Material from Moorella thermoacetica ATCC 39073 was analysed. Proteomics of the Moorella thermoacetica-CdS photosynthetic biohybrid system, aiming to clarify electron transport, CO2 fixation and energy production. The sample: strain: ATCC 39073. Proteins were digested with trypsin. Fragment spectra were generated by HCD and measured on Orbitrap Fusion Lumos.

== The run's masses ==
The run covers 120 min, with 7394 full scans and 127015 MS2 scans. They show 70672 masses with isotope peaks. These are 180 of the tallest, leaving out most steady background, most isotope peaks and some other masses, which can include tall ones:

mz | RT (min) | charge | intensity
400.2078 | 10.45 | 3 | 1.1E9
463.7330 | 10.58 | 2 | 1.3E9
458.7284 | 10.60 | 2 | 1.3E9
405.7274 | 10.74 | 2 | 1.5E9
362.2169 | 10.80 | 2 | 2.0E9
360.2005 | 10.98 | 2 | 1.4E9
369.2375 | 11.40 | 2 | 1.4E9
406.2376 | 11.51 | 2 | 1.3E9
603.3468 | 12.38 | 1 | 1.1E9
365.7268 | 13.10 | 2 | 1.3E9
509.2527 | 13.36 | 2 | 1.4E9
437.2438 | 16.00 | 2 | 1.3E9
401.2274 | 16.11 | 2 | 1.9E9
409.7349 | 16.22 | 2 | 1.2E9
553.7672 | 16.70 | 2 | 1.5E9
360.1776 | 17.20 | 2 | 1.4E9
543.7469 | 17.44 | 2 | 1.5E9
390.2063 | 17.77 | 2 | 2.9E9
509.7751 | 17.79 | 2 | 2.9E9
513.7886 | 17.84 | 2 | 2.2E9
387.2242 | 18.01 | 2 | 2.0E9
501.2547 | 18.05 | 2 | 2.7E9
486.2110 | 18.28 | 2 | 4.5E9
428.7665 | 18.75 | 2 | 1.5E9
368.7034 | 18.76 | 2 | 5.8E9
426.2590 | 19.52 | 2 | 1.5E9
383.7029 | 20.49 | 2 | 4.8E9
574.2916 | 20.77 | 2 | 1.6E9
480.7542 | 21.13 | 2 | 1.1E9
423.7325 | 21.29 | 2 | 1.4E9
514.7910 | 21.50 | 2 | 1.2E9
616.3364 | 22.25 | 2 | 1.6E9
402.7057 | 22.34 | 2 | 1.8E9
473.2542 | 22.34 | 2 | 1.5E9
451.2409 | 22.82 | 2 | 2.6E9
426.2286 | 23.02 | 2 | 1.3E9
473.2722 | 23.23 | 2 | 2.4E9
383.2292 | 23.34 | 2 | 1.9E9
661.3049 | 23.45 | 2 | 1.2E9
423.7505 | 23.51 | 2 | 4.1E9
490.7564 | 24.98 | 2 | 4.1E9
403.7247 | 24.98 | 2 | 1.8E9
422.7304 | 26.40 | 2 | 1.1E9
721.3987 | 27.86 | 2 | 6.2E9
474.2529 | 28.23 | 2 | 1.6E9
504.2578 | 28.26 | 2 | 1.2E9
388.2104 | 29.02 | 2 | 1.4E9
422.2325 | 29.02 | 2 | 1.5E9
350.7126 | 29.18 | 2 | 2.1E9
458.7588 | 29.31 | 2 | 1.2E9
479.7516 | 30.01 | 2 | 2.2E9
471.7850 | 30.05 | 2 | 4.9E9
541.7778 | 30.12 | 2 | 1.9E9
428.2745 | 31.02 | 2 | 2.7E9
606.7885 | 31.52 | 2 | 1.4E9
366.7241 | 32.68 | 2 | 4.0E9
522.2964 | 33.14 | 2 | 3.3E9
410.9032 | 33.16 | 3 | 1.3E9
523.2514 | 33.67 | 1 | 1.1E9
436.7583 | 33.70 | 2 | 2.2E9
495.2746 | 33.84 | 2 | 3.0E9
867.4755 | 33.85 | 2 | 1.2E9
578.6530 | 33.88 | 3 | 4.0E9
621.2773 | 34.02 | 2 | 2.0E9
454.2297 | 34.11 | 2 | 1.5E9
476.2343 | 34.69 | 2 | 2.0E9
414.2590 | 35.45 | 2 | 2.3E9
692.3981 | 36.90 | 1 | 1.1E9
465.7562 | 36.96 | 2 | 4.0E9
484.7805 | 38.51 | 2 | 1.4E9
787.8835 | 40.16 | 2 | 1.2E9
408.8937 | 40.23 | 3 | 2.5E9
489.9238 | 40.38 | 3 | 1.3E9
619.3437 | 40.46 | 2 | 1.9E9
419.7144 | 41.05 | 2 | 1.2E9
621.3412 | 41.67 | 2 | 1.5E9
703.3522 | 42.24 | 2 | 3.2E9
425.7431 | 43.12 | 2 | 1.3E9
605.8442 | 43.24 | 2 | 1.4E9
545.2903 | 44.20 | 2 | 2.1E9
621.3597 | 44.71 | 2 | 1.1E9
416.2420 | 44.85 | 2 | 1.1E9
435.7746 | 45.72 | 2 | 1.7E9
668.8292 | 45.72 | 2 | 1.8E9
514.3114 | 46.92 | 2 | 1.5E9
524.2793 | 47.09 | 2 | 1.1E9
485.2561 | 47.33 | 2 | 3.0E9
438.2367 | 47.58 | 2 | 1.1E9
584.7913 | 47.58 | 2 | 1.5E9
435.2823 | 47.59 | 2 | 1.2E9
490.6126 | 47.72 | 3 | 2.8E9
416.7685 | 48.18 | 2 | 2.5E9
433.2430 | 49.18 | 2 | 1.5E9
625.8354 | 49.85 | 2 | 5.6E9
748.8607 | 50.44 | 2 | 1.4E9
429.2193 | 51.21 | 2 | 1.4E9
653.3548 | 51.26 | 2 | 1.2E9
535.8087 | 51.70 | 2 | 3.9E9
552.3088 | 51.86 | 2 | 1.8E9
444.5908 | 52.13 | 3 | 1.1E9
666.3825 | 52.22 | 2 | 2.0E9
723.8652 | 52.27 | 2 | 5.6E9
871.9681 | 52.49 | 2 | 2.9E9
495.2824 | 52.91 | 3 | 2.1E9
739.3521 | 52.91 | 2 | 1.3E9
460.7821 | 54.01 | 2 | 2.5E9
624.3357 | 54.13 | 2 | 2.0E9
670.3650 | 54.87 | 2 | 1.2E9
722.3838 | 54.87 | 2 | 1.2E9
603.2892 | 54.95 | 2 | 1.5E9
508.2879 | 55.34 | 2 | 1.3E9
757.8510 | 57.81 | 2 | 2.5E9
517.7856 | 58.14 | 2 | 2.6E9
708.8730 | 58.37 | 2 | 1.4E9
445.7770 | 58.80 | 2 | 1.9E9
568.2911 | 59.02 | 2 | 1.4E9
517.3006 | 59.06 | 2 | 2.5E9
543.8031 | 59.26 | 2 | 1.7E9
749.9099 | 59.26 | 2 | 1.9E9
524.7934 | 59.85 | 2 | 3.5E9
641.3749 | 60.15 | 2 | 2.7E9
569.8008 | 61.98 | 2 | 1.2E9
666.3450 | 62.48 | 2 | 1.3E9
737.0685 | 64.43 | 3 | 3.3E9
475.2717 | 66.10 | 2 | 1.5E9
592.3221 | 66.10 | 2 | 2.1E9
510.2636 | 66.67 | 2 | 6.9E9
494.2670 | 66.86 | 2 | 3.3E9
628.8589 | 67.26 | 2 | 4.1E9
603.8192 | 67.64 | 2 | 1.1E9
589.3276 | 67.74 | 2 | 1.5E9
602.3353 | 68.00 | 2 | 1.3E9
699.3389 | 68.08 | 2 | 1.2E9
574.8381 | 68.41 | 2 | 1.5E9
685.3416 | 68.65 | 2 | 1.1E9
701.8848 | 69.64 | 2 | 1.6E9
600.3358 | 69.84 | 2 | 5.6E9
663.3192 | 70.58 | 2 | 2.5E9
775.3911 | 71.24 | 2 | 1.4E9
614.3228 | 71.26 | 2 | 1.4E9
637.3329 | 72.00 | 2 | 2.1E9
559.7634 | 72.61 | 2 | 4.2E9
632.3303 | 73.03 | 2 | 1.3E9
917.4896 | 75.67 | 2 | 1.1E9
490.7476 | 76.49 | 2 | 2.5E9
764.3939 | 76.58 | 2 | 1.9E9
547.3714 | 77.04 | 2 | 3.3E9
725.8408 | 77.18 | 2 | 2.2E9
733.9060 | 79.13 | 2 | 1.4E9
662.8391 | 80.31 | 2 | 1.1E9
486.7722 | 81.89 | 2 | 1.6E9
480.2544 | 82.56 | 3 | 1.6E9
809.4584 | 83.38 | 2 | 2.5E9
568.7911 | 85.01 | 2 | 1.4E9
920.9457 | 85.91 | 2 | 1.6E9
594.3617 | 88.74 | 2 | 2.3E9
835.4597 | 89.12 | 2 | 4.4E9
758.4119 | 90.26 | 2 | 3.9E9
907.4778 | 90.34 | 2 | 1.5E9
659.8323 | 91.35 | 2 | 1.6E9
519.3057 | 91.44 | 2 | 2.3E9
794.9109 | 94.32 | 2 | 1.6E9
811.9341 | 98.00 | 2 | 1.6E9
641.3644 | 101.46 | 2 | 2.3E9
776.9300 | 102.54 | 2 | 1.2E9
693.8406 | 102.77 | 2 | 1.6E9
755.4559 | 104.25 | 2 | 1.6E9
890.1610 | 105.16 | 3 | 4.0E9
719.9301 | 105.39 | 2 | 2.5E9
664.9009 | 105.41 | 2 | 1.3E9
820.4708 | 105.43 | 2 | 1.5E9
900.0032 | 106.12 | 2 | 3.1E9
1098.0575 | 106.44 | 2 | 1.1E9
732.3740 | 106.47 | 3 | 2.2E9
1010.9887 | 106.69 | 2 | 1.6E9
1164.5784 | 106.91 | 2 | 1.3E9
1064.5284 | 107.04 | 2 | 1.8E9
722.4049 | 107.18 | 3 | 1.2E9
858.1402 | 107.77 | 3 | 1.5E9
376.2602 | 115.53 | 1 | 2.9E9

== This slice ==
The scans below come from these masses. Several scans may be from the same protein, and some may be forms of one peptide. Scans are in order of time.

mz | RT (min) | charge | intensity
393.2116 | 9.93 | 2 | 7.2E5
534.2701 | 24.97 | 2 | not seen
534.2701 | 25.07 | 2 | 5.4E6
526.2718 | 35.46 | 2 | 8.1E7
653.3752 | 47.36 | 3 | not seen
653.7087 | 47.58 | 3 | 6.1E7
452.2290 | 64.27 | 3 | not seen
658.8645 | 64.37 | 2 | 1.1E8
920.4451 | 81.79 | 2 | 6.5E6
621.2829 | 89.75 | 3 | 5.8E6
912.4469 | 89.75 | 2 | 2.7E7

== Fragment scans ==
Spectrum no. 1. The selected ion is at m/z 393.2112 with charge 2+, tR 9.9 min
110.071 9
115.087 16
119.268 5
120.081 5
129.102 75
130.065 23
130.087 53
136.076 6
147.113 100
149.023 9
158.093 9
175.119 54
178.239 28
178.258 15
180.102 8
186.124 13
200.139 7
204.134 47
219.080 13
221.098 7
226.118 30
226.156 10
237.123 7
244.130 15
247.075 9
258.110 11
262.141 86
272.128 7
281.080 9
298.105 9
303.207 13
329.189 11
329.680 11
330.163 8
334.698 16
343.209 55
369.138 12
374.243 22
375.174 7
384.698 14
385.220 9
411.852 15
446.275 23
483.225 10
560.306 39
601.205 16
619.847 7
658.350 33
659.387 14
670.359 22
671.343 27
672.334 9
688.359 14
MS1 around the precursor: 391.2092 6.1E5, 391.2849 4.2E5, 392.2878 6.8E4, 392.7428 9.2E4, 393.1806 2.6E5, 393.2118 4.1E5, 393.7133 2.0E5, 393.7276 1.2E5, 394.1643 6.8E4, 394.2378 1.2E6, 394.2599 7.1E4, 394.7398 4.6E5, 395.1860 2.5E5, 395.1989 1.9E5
What it could be: {"PQGEAVGK": "99%"}
Protein: Phosphoribosylformylglycinamidine synthase subunit PurS (purS, Q2RGU3)
Interpreted peaks: y1-H2O (129.102); y1-NH3 (130.087); y1 (147.113); y2-H2O (186.124); y2 (204.134); b2 (226.118); internal-GEA (258.110); y3 (303.207); y4 (374.243); prec-NH3 2+ (384.698); b5 (483.225); y6 (560.306); y7-H2O (670.359); y7-NH3 (671.343); y7 (688.359)

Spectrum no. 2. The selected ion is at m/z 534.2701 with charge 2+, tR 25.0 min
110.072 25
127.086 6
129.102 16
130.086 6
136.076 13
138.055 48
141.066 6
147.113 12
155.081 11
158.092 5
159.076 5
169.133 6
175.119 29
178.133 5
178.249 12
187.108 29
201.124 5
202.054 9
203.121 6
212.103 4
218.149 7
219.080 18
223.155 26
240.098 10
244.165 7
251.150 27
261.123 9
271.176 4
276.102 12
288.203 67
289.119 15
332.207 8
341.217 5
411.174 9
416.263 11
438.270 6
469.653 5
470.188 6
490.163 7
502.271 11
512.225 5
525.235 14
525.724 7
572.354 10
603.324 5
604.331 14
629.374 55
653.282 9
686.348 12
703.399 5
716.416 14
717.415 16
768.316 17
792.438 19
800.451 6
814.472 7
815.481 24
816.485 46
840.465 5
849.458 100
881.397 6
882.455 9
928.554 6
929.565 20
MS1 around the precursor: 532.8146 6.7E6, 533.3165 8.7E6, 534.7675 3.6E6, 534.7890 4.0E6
What it could be: {"AM[Oxidation]GYGGVAAVR": "99%"}
Protein: Phosphoribosylformylglycinamidine synthase subunit PurS (purS, Q2RGU3)
Interpreted peaks: Y immonium (136.076); b2-CH4SO (155.081); y1-NH3 (158.092); y1 (175.119); b3-CH4SO (212.103); b2 (219.080); b3 (276.102); internal-VAAV (341.217); y4 (416.263); prec-CH4SO 2+ (502.271); y6 (572.354); y7 (629.374); y8 (792.438); y9 (849.458)

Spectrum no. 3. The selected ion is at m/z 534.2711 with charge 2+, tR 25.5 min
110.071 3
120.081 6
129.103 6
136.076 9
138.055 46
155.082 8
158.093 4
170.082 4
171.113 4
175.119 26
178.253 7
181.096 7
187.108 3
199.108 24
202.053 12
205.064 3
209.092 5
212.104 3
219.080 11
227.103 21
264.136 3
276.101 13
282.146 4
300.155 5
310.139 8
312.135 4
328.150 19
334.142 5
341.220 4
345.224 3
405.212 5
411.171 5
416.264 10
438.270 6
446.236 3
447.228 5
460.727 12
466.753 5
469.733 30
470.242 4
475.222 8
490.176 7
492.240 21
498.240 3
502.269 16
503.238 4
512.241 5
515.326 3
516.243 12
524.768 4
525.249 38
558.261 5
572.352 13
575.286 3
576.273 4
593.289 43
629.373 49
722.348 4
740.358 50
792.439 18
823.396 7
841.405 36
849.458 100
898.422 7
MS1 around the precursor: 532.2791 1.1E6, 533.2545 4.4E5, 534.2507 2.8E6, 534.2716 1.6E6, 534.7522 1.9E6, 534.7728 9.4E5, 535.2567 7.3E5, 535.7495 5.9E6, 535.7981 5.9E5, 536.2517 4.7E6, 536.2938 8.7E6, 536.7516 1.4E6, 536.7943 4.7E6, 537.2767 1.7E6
Same precursor as scan 2. Recurring here: scan 2's b2, b3, y1, y4, y6, y7, y8 and y9.
What it could be: {"AM[Oxidation]GYGGVAAVR": "99%"}
Protein: Phosphoribosylformylglycinamidine synthase subunit PurS (purS, Q2RGU3)
Interpreted peaks: Y immonium (136.076); b2-CH4SO (155.082); y1-NH3 (158.093); y1 (175.119); b3-CH4SO (212.104); b2 (219.080); b3 (276.101); internal-VAAV (341.220); y3 (345.224); y4 (416.264); prec-CH4SO 2+ (502.269); y5 (515.326); y6 (572.352); y7 (629.373); y8 (792.439); y9 (849.458)

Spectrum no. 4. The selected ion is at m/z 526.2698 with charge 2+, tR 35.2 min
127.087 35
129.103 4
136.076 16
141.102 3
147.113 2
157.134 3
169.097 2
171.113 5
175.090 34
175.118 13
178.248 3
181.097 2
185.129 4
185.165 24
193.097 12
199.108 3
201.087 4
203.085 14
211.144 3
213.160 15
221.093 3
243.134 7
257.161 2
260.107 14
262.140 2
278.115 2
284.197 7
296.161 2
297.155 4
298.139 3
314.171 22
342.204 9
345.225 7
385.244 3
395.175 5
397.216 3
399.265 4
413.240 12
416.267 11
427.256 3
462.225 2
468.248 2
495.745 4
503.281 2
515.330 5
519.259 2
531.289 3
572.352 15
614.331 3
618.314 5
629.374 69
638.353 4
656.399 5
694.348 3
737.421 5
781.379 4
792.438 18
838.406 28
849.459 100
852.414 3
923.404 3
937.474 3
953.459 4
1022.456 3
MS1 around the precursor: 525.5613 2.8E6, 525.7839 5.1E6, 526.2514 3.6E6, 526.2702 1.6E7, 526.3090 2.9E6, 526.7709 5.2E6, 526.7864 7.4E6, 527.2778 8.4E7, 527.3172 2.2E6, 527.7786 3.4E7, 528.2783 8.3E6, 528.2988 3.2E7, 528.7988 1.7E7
Relative to scan 2, this peptide measures about 16.00 Da lighter. The peaks in common include scan 2's y1, y4, y6, y7, y8 and y9. Moved by the same mass: scan 2's b2 to 203.085, b3 to 260.107.
What it could be: {"AMGYGGVAAVR": "99%"}
Protein: Phosphoribosylformylglycinamidine synthase subunit PurS (purS, Q2RGU3)
Interpreted peaks: Y immonium (136.076); internal-VA (171.113); a2 (175.090); y1 (175.118); internal-GY-CO (193.097); b2 (203.085); internal-GY (221.093); y2-NH3 (257.161); b3 (260.107); internal-GYG (278.115); y3 (345.225); y4 (416.267); y5 (515.330); y6 (572.352); y7 (629.374); y8 (792.438); y9 (849.459)
Another precursor seems to contribute: LVGSYADAVR (2+, m/z 525.78): b2 (213.160); y5 (531.289); y6 (694.348); y8 (838.406); y9 (937.474)

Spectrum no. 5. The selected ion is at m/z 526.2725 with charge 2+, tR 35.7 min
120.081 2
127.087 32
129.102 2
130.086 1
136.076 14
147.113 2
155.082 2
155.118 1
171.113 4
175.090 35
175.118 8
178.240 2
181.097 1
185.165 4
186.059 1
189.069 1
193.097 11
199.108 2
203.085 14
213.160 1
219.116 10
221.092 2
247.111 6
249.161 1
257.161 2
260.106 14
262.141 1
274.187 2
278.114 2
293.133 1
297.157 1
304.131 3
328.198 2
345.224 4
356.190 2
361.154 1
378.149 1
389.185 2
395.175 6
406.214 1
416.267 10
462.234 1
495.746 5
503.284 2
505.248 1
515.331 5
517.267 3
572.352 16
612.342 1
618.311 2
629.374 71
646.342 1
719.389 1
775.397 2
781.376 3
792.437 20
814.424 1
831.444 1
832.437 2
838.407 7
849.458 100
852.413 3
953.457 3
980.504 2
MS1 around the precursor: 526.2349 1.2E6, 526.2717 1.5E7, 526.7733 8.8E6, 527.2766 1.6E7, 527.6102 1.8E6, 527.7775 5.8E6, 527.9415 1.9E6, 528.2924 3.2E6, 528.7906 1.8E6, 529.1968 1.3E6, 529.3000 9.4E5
Same precursor as scan 4 and at about the same time. The peaks in common include scan 4's b3, y1, y3, y5, y6, y7, y8 and y9.
What it could be: {"AMGYGGVAAVR": "99%"}
Protein: Phosphoribosylformylglycinamidine synthase subunit PurS (purS, Q2RGU3)
Interpreted peaks: Y immonium (136.076); internal-VA (171.113); a2 (175.090); y1 (175.118); internal-MG (189.069); internal-GY-CO (193.097); b2 (203.085); internal-GY (221.092); y2-NH3 (257.161); b3 (260.106); y2 (274.187); internal-GYG (278.114); y3-NH3 (328.198); y3 (345.224); y5 (515.331); prec-H2O 2+ (517.267); y6 (572.352); y7-NH3 (612.342); y7 (629.374); y8 (792.437); y9-NH3 (832.437); y9 (849.458); y10 (980.504)

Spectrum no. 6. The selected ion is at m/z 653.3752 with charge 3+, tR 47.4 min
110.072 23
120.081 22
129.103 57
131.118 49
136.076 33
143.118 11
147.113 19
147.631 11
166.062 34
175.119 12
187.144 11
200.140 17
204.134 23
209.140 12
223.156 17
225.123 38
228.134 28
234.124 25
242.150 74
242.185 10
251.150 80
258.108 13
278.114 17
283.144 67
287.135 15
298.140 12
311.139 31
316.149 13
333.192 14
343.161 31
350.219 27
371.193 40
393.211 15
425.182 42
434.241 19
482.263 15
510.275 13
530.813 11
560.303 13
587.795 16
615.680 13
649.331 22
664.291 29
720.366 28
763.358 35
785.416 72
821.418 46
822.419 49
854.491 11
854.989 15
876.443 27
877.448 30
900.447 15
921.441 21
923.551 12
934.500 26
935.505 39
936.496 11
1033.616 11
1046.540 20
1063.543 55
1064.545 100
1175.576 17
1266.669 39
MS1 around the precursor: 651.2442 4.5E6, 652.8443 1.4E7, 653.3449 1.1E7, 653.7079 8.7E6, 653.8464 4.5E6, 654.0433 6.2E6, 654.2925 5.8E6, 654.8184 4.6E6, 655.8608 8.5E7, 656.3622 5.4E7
Compared with scan 1, the neutral mass is about 1172.70 Da heavier. Shared peaks include that scan's y1, y2 and y6.
What it could be: {"IHVTLKPGVLDPQGEAVGK": "90%"}
Protein: Phosphoribosylformylglycinamidine synthase subunit PurS (purS, Q2RGU3)
Interpreted peaks: H immonium (110.072); y1-H2O (129.103); y1 (147.113); y2 (204.134); a2 (223.156); internal-AVG (228.134); b2 (251.150); internal-GEA (258.108); b3 (350.219); y8 2+ (393.211); internal-PGVLD (482.263); y6 (560.303); y18 3+ (615.680); y8 (785.416); y17 2+ (854.491); y17 2+ isotope (854.989); y9 (900.447); y13 (1266.669)
Another precursor seems to contribute: LQELTASQTWK (2+, m/z 652.85): b2 (242.150); y2 (333.192); b3 (371.193); y3 (434.241); y5 (649.331); y6 (720.366); y7 (821.418); y8 (934.500); y9 (1063.543)

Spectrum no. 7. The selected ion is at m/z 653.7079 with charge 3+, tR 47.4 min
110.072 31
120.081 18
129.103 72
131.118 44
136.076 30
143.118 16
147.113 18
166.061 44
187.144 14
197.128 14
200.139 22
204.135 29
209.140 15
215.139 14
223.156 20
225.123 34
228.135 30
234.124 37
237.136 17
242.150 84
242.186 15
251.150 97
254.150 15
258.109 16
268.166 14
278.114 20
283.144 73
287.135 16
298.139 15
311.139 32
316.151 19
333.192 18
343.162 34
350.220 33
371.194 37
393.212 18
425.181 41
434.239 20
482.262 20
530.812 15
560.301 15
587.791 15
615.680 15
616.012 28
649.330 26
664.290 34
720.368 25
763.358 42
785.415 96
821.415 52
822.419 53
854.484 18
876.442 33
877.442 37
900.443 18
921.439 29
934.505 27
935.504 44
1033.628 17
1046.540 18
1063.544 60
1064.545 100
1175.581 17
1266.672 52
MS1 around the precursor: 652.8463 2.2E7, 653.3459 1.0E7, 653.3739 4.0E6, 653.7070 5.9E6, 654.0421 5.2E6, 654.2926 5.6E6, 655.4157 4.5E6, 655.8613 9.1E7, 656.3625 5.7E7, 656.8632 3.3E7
What it could be: {"IHVTLKPGVLDPQGEAVGK at M+1": "90%"}
Protein: Phosphoribosylformylglycinamidine synthase subunit PurS (purS, Q2RGU3)
Interpreted peaks: H immonium (110.072); y1-H2O (129.103); y1 (147.113); y2 (204.135); a2 (223.156); internal-AVG (228.135); b2 (251.150); internal-PGV (254.150); internal-GEA (258.109); b3 (350.220); y8 2+ (393.212); internal-PGVLD (482.262); y6 (560.301); y18 3+ (615.680); y18 3+ isotope (616.012); y8 (785.415); y17 2+ (854.484); y9 (900.443); y13 (1266.672)

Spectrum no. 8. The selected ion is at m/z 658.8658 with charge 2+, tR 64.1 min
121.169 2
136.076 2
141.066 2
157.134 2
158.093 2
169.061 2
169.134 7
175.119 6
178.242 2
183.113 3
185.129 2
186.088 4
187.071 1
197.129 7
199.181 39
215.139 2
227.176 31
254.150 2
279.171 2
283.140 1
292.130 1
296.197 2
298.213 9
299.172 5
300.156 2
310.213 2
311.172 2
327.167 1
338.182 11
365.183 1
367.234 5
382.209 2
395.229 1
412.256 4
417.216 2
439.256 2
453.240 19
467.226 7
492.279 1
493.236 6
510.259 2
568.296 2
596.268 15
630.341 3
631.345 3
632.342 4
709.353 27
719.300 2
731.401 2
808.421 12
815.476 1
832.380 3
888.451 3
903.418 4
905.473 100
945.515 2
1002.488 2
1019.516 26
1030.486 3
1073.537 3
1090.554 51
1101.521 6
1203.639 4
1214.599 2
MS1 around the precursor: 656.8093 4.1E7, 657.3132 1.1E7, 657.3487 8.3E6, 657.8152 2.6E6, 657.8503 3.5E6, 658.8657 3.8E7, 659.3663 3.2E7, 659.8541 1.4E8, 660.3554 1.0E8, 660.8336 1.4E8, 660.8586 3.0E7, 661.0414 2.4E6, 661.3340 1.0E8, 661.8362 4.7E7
What it could be: {"LLANPVIEEYR": "99%"}
Protein: Phosphoribosylformylglycinamidine synthase subunit PurS (purS, Q2RGU3)
Interpreted peaks: Y immonium (136.076); internal-LA-CO (157.134); y1-NH3 (158.093); internal-PV-CO (169.134); y1 (175.119); internal-LA (185.129); internal-AN (186.088); internal-PV (197.129); a2 (199.181); b2 (227.176); internal-ANP (283.140); b3 (298.213); internal-LAN (299.172); internal-PVI (310.213); internal-NPV (311.172); y2 (338.182); internal-ANPV (382.209); b4-NH3 (395.229); b4 (412.256); internal-PVIE (439.256); y7 2+ (453.240); y3 (467.226); b5-NH3 (492.279); y8 2+ (510.259); internal-PVIEE (568.296); y4 (596.268); y5 (709.353); y6 (808.421); y7-NH3 (888.451); y7 (905.473); y8-NH3 (1002.488); y8 (1019.516); y9-NH3 (1073.537); y9 (1090.554); y10 (1203.639)

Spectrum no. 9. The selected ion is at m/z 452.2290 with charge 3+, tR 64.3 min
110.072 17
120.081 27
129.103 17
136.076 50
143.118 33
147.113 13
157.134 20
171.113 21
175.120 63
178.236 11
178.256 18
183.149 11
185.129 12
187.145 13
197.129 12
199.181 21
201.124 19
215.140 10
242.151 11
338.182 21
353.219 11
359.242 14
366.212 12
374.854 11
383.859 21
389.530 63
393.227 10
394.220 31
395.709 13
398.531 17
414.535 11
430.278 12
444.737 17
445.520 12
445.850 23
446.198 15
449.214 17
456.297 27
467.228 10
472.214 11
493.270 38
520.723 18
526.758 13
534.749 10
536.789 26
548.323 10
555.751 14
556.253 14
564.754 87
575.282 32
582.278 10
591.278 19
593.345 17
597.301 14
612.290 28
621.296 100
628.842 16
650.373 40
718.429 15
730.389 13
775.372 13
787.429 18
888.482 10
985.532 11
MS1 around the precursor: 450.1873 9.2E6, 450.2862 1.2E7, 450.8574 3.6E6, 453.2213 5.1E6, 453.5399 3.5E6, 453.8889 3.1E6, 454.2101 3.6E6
Compared with scan 8, this peptide measures about 37.95 Da heavier. Shared peaks include that scan's y1, y2 and y3. Moved by the same mass, divided by the ion's charge: that scan's y7 2+ to 472.214.
What it could be: {"LLANPVIEEYR + a calcium ion in place of two protons (+37.947 Da) (site open)": "90%"}
Protein: Phosphoribosylformylglycinamidine synthase subunit PurS (purS, Q2RGU3)
Interpreted peaks: Y immonium (136.076); y1 (175.120); a2 (199.181); y2 (338.182); y10 3+ (414.535); y3-H2O (449.214); y3 (467.228); y7 2+ (472.214); y8-NH3 2+ (520.723); y9-H2O 2+ (555.751); y9-H2O 2+ isotope (556.253); y9 2+ (564.754); y10-H2O 2+ (612.290); y10 2+ (621.296)

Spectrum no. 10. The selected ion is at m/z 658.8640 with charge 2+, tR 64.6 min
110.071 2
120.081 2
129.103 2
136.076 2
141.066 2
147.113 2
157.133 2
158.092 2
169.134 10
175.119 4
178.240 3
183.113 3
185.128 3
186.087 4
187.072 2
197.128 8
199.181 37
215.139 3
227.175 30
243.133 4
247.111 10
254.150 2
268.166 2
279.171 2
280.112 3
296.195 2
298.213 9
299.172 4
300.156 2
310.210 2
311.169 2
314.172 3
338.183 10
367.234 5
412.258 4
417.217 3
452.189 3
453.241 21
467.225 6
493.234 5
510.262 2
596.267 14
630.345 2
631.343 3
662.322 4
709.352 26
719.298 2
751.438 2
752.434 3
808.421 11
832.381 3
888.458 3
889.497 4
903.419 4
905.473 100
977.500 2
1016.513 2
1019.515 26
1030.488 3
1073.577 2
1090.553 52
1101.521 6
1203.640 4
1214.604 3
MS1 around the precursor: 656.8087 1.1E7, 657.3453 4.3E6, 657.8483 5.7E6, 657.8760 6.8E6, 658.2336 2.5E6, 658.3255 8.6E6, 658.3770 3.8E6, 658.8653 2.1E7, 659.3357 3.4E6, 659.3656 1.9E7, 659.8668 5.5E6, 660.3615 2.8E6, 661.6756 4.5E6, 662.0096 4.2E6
Same precursor as scan 8 and at about the same time. Recurring here: scan 8's y5, y6, y7, y7 2+, y8, y8 2+, y9 and y10.
What it could be: {"LLANPVIEEYR": "99%"}
Protein: Phosphoribosylformylglycinamidine synthase subunit PurS (purS, Q2RGU3)
Interpreted peaks: Y immonium (136.076); internal-LA-CO (157.133); y1-NH3 (158.092); internal-PV-CO (169.134); y1 (175.119); internal-LA (185.128); internal-AN (186.087); internal-PV (197.128); a2 (199.181); internal-IE-CO (215.139); b2 (227.175); internal-IE (243.133); b3 (298.213); internal-LAN (299.172); internal-PVI (310.210); internal-NPV (311.169); y2 (338.183); b4 (412.258); y7 2+ (453.241); y3 (467.225); y8 2+ (510.262); y4 (596.267); y5 (709.352); y6 (808.421); y7 (905.473); y8 (1019.515); y9 (1090.553); y10 (1203.640)

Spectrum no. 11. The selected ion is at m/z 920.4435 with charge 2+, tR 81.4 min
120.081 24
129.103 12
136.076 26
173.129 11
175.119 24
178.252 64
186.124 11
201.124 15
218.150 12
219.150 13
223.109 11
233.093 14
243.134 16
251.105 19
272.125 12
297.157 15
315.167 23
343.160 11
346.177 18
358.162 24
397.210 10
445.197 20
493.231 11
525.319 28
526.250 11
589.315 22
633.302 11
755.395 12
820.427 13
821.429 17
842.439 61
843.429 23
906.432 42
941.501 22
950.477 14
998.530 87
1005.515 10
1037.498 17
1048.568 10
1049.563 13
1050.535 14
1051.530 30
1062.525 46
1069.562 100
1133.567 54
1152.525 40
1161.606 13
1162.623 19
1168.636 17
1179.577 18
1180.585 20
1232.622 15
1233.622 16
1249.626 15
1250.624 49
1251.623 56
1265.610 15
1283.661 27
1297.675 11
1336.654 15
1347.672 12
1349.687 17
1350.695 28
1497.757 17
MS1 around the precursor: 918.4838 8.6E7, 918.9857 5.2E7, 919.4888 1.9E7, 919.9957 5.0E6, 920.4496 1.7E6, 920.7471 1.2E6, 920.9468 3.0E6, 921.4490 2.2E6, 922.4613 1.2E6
What it could be: {"YSLEDVAGVSTEGPLM[Oxidation]R": "99%"}
Protein: Phosphoribosylformylglycinamidine synthase subunit PurS (purS, Q2RGU3)
Interpreted peaks: Y immonium (136.076); y1 (175.119); a2 (223.109); b2-H2O (233.093); b2 (251.105); internal-AGVS (315.167); internal-DVAG (343.160); b3-H2O (346.177); internal-LED (358.162); internal-EGPL (397.210); internal-SLED (445.197); b4 (493.231); y5-CH4SO (525.319); y5 (589.315); y8-CH4SO (842.439); y8 (906.432); y10-CH4SO (998.530); y9 (1005.515); y10 (1062.525); y11-CH4SO (1069.562); y11 (1133.567); y12-CH4SO (1168.636); y12 (1232.622); y12 isotope (1233.622); y13-CH4SO (1283.661); y13 (1347.672)

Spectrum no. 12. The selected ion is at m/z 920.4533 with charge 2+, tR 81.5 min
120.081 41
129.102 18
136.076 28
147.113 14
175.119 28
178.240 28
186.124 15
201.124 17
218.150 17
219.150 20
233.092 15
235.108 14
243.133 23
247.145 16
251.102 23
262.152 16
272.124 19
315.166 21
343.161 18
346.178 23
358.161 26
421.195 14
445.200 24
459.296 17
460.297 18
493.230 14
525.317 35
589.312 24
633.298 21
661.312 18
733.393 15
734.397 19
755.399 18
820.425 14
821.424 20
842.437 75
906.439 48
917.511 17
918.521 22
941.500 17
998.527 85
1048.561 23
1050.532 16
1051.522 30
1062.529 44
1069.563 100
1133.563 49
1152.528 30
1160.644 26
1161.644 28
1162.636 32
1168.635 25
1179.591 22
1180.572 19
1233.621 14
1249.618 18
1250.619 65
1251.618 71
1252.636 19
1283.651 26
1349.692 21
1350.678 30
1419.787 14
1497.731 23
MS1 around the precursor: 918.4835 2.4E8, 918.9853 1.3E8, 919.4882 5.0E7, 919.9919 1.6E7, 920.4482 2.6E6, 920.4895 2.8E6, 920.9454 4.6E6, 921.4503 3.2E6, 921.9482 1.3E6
The same precursor as scan 11 and at about the same time. The peaks in common include scan 11's b2, b4, y1, y5, y8, y10 and y11.
What it could be: {"YSLEDVAGVSTEGPLM[Oxidation]R": "85%", "another sequence or form": "15%"}
Protein: Phosphoribosylformylglycinamidine synthase subunit PurS (purS, Q2RGU3)
Interpreted peaks: Y immonium (136.076); y1 (175.119); b2-H2O (233.092); b2 (251.102); b3-H2O (346.178); b4 (493.230); y5-CH4SO (525.317); y5 (589.312); y8-CH4SO (842.437); y8 (906.439); y9-CH4SO (941.500); y10-CH4SO (998.527); y10 (1062.529); y11-CH4SO (1069.563); y11 (1133.563); y12-CH4SO (1168.635); y13-CH4SO (1283.651)

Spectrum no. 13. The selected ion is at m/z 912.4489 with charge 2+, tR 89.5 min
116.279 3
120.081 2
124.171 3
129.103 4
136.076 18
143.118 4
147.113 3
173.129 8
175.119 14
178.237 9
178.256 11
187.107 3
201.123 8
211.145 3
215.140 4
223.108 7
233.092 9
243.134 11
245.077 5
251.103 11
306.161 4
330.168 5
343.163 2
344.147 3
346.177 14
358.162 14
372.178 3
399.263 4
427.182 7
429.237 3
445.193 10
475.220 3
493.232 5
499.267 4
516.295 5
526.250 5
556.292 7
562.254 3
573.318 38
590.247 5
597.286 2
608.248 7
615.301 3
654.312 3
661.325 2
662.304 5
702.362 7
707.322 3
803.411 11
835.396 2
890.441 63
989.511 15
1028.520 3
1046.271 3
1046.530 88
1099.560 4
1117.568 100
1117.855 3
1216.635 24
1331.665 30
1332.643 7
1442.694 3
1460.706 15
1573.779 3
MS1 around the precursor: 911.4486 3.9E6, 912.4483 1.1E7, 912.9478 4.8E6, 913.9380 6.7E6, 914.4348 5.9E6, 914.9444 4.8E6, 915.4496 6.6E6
Relative to scan 11, this peptide measures about 15.99 Da lighter. Shared peaks include that scan's b2, b4 and y1. Shifted by that mass: scan 11's y5 to 573.318, y8 to 890.441, y9 to 989.511, y10 to 1046.530, y11 to 1117.568.
What it could be: {"YSLEDVAGVSTEGPLMR": "99%"}
Protein: Phosphoribosylformylglycinamidine synthase subunit PurS (purS, Q2RGU3)
Interpreted peaks: Y immonium (136.076); internal-SL-CO (173.129); y1 (175.119); internal-VS (187.107); internal-SL (201.123); internal-PL (211.145); internal-LE-CO (215.140); a2 (223.108); b2-H2O (233.092); internal-LE (243.134); internal-ED (245.077); b2 (251.103); y2 (306.161); internal-SLE (330.168); internal-DVAG (343.163); internal-EDV (344.147); b3-H2O (346.177); internal-LED (358.162); internal-SLED (445.193); b4-H2O (475.220); b4 (493.232); y4-NH3 (499.267); y4 (516.295); y5-NH3 (556.292); y5 (573.318); b5-H2O (590.247); y6 (702.362); b6 (707.322); y7 (803.411); y8 (890.441); y9 (989.511); y10-H2O (1028.520); y10 (1046.530); y11-H2O (1099.560); y11 (1117.568); y12 (1216.635); y13 (1331.665); y14-H2O (1442.694); y14 (1460.706); y15 (1573.779)

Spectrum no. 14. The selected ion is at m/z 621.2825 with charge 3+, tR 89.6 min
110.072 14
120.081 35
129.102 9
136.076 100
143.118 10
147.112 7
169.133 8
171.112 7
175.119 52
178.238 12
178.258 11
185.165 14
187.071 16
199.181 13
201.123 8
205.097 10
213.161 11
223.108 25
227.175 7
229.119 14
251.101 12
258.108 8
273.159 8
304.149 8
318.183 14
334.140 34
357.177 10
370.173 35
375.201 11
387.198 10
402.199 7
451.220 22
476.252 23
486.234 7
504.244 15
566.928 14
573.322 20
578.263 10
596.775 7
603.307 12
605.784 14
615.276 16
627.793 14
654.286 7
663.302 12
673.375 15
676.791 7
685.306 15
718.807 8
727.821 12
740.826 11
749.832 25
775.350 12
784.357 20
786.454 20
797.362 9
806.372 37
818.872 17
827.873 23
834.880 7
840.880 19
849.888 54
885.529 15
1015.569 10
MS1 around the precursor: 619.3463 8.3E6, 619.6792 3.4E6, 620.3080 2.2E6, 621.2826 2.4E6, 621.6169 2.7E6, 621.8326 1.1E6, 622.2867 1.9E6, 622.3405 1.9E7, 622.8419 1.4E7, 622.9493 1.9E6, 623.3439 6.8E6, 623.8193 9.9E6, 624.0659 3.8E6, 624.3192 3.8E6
What it could be: no confident match

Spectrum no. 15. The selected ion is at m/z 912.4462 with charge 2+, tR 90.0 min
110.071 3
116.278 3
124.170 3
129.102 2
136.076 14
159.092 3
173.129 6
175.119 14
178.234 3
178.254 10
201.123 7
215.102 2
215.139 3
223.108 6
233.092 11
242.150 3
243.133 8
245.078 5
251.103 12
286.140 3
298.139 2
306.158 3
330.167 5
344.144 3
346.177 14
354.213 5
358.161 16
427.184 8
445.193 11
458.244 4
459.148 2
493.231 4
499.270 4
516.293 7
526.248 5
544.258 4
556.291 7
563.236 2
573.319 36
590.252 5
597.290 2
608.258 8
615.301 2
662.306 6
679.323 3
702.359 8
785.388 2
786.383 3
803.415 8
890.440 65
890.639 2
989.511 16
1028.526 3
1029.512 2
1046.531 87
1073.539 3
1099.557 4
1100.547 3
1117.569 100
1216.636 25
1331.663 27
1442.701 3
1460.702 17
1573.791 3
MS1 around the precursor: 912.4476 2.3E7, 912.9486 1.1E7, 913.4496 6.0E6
The same precursor as scan 13 and at about the same time. The peaks in common include that scan's y8, y9, y10, y11, y12, y13, y14 and y15.
What it could be: {"YSLEDVAGVSTEGPLMR": "99%"}
Protein: Phosphoribosylformylglycinamidine synthase subunit PurS (purS, Q2RGU3)
Interpreted peaks: Y immonium (136.076); internal-SL-CO (173.129); y1 (175.119); internal-SL (201.123); internal-DV (215.102); internal-LE-CO (215.139); a2 (223.108); b2-H2O (233.092); internal-LE (243.133); internal-ED (245.078); b2 (251.103); internal-DVA (286.140); y2 (306.158); internal-SLE (330.167); internal-EDV (344.144); b3-H2O (346.177); internal-LED (358.161); internal-SLED (445.193); b4 (493.231); y4-NH3 (499.270); y4 (516.293); y5-NH3 (556.291); y5 (573.319); b5-H2O (590.252); b5 (608.258); y6 (702.359); y7-NH3 (786.383); y7 (803.415); y8 (890.440); y9 (989.511); y10-H2O (1028.526); y10-NH3 (1029.512); y10 (1046.531); y11-H2O (1099.557); y11-NH3 (1100.547); y11 (1117.569); y12 (1216.636); y13 (1331.663); y14-H2O (1442.701); y14 (1460.702); y15 (1573.791)

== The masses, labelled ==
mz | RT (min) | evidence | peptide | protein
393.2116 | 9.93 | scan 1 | PQGEAVGK | purS
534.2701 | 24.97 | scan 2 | AM[Oxidation]GYGGVAAVR | purS
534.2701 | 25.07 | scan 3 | AM[Oxidation]GYGGVAAVR | purS
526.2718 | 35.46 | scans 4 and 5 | AMGYGGVAAVR | purS
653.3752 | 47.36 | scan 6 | IHVTLKPGVLDPQGEAVGK | purS
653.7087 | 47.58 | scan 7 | IHVTLKPGVLDPQGEAVGK at M+1 | purS
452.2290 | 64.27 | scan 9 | LLANPVIEEYR with a calcium ion in place of two protons (+37.947 Da) (unlocalised) | purS
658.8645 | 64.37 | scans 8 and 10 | LLANPVIEEYR | purS
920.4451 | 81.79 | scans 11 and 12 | YSLEDVAGVSTEGPLM[Oxidation]R | purS
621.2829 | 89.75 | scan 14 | unknown | -
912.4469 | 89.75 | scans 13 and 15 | YSLEDVAGVSTEGPLMR | purS

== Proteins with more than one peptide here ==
- Scans 1, 2, 3, 4, 5, 6, 7, 8, 9, 10, 11, 12, 13 and 15: 5 peptides of Phosphoribosylformylglycinamidine synthase subunit PurS (purS, Q2RGU3). These scans cover residues 6-24, 28-38 and 66-93 of its 101 residues.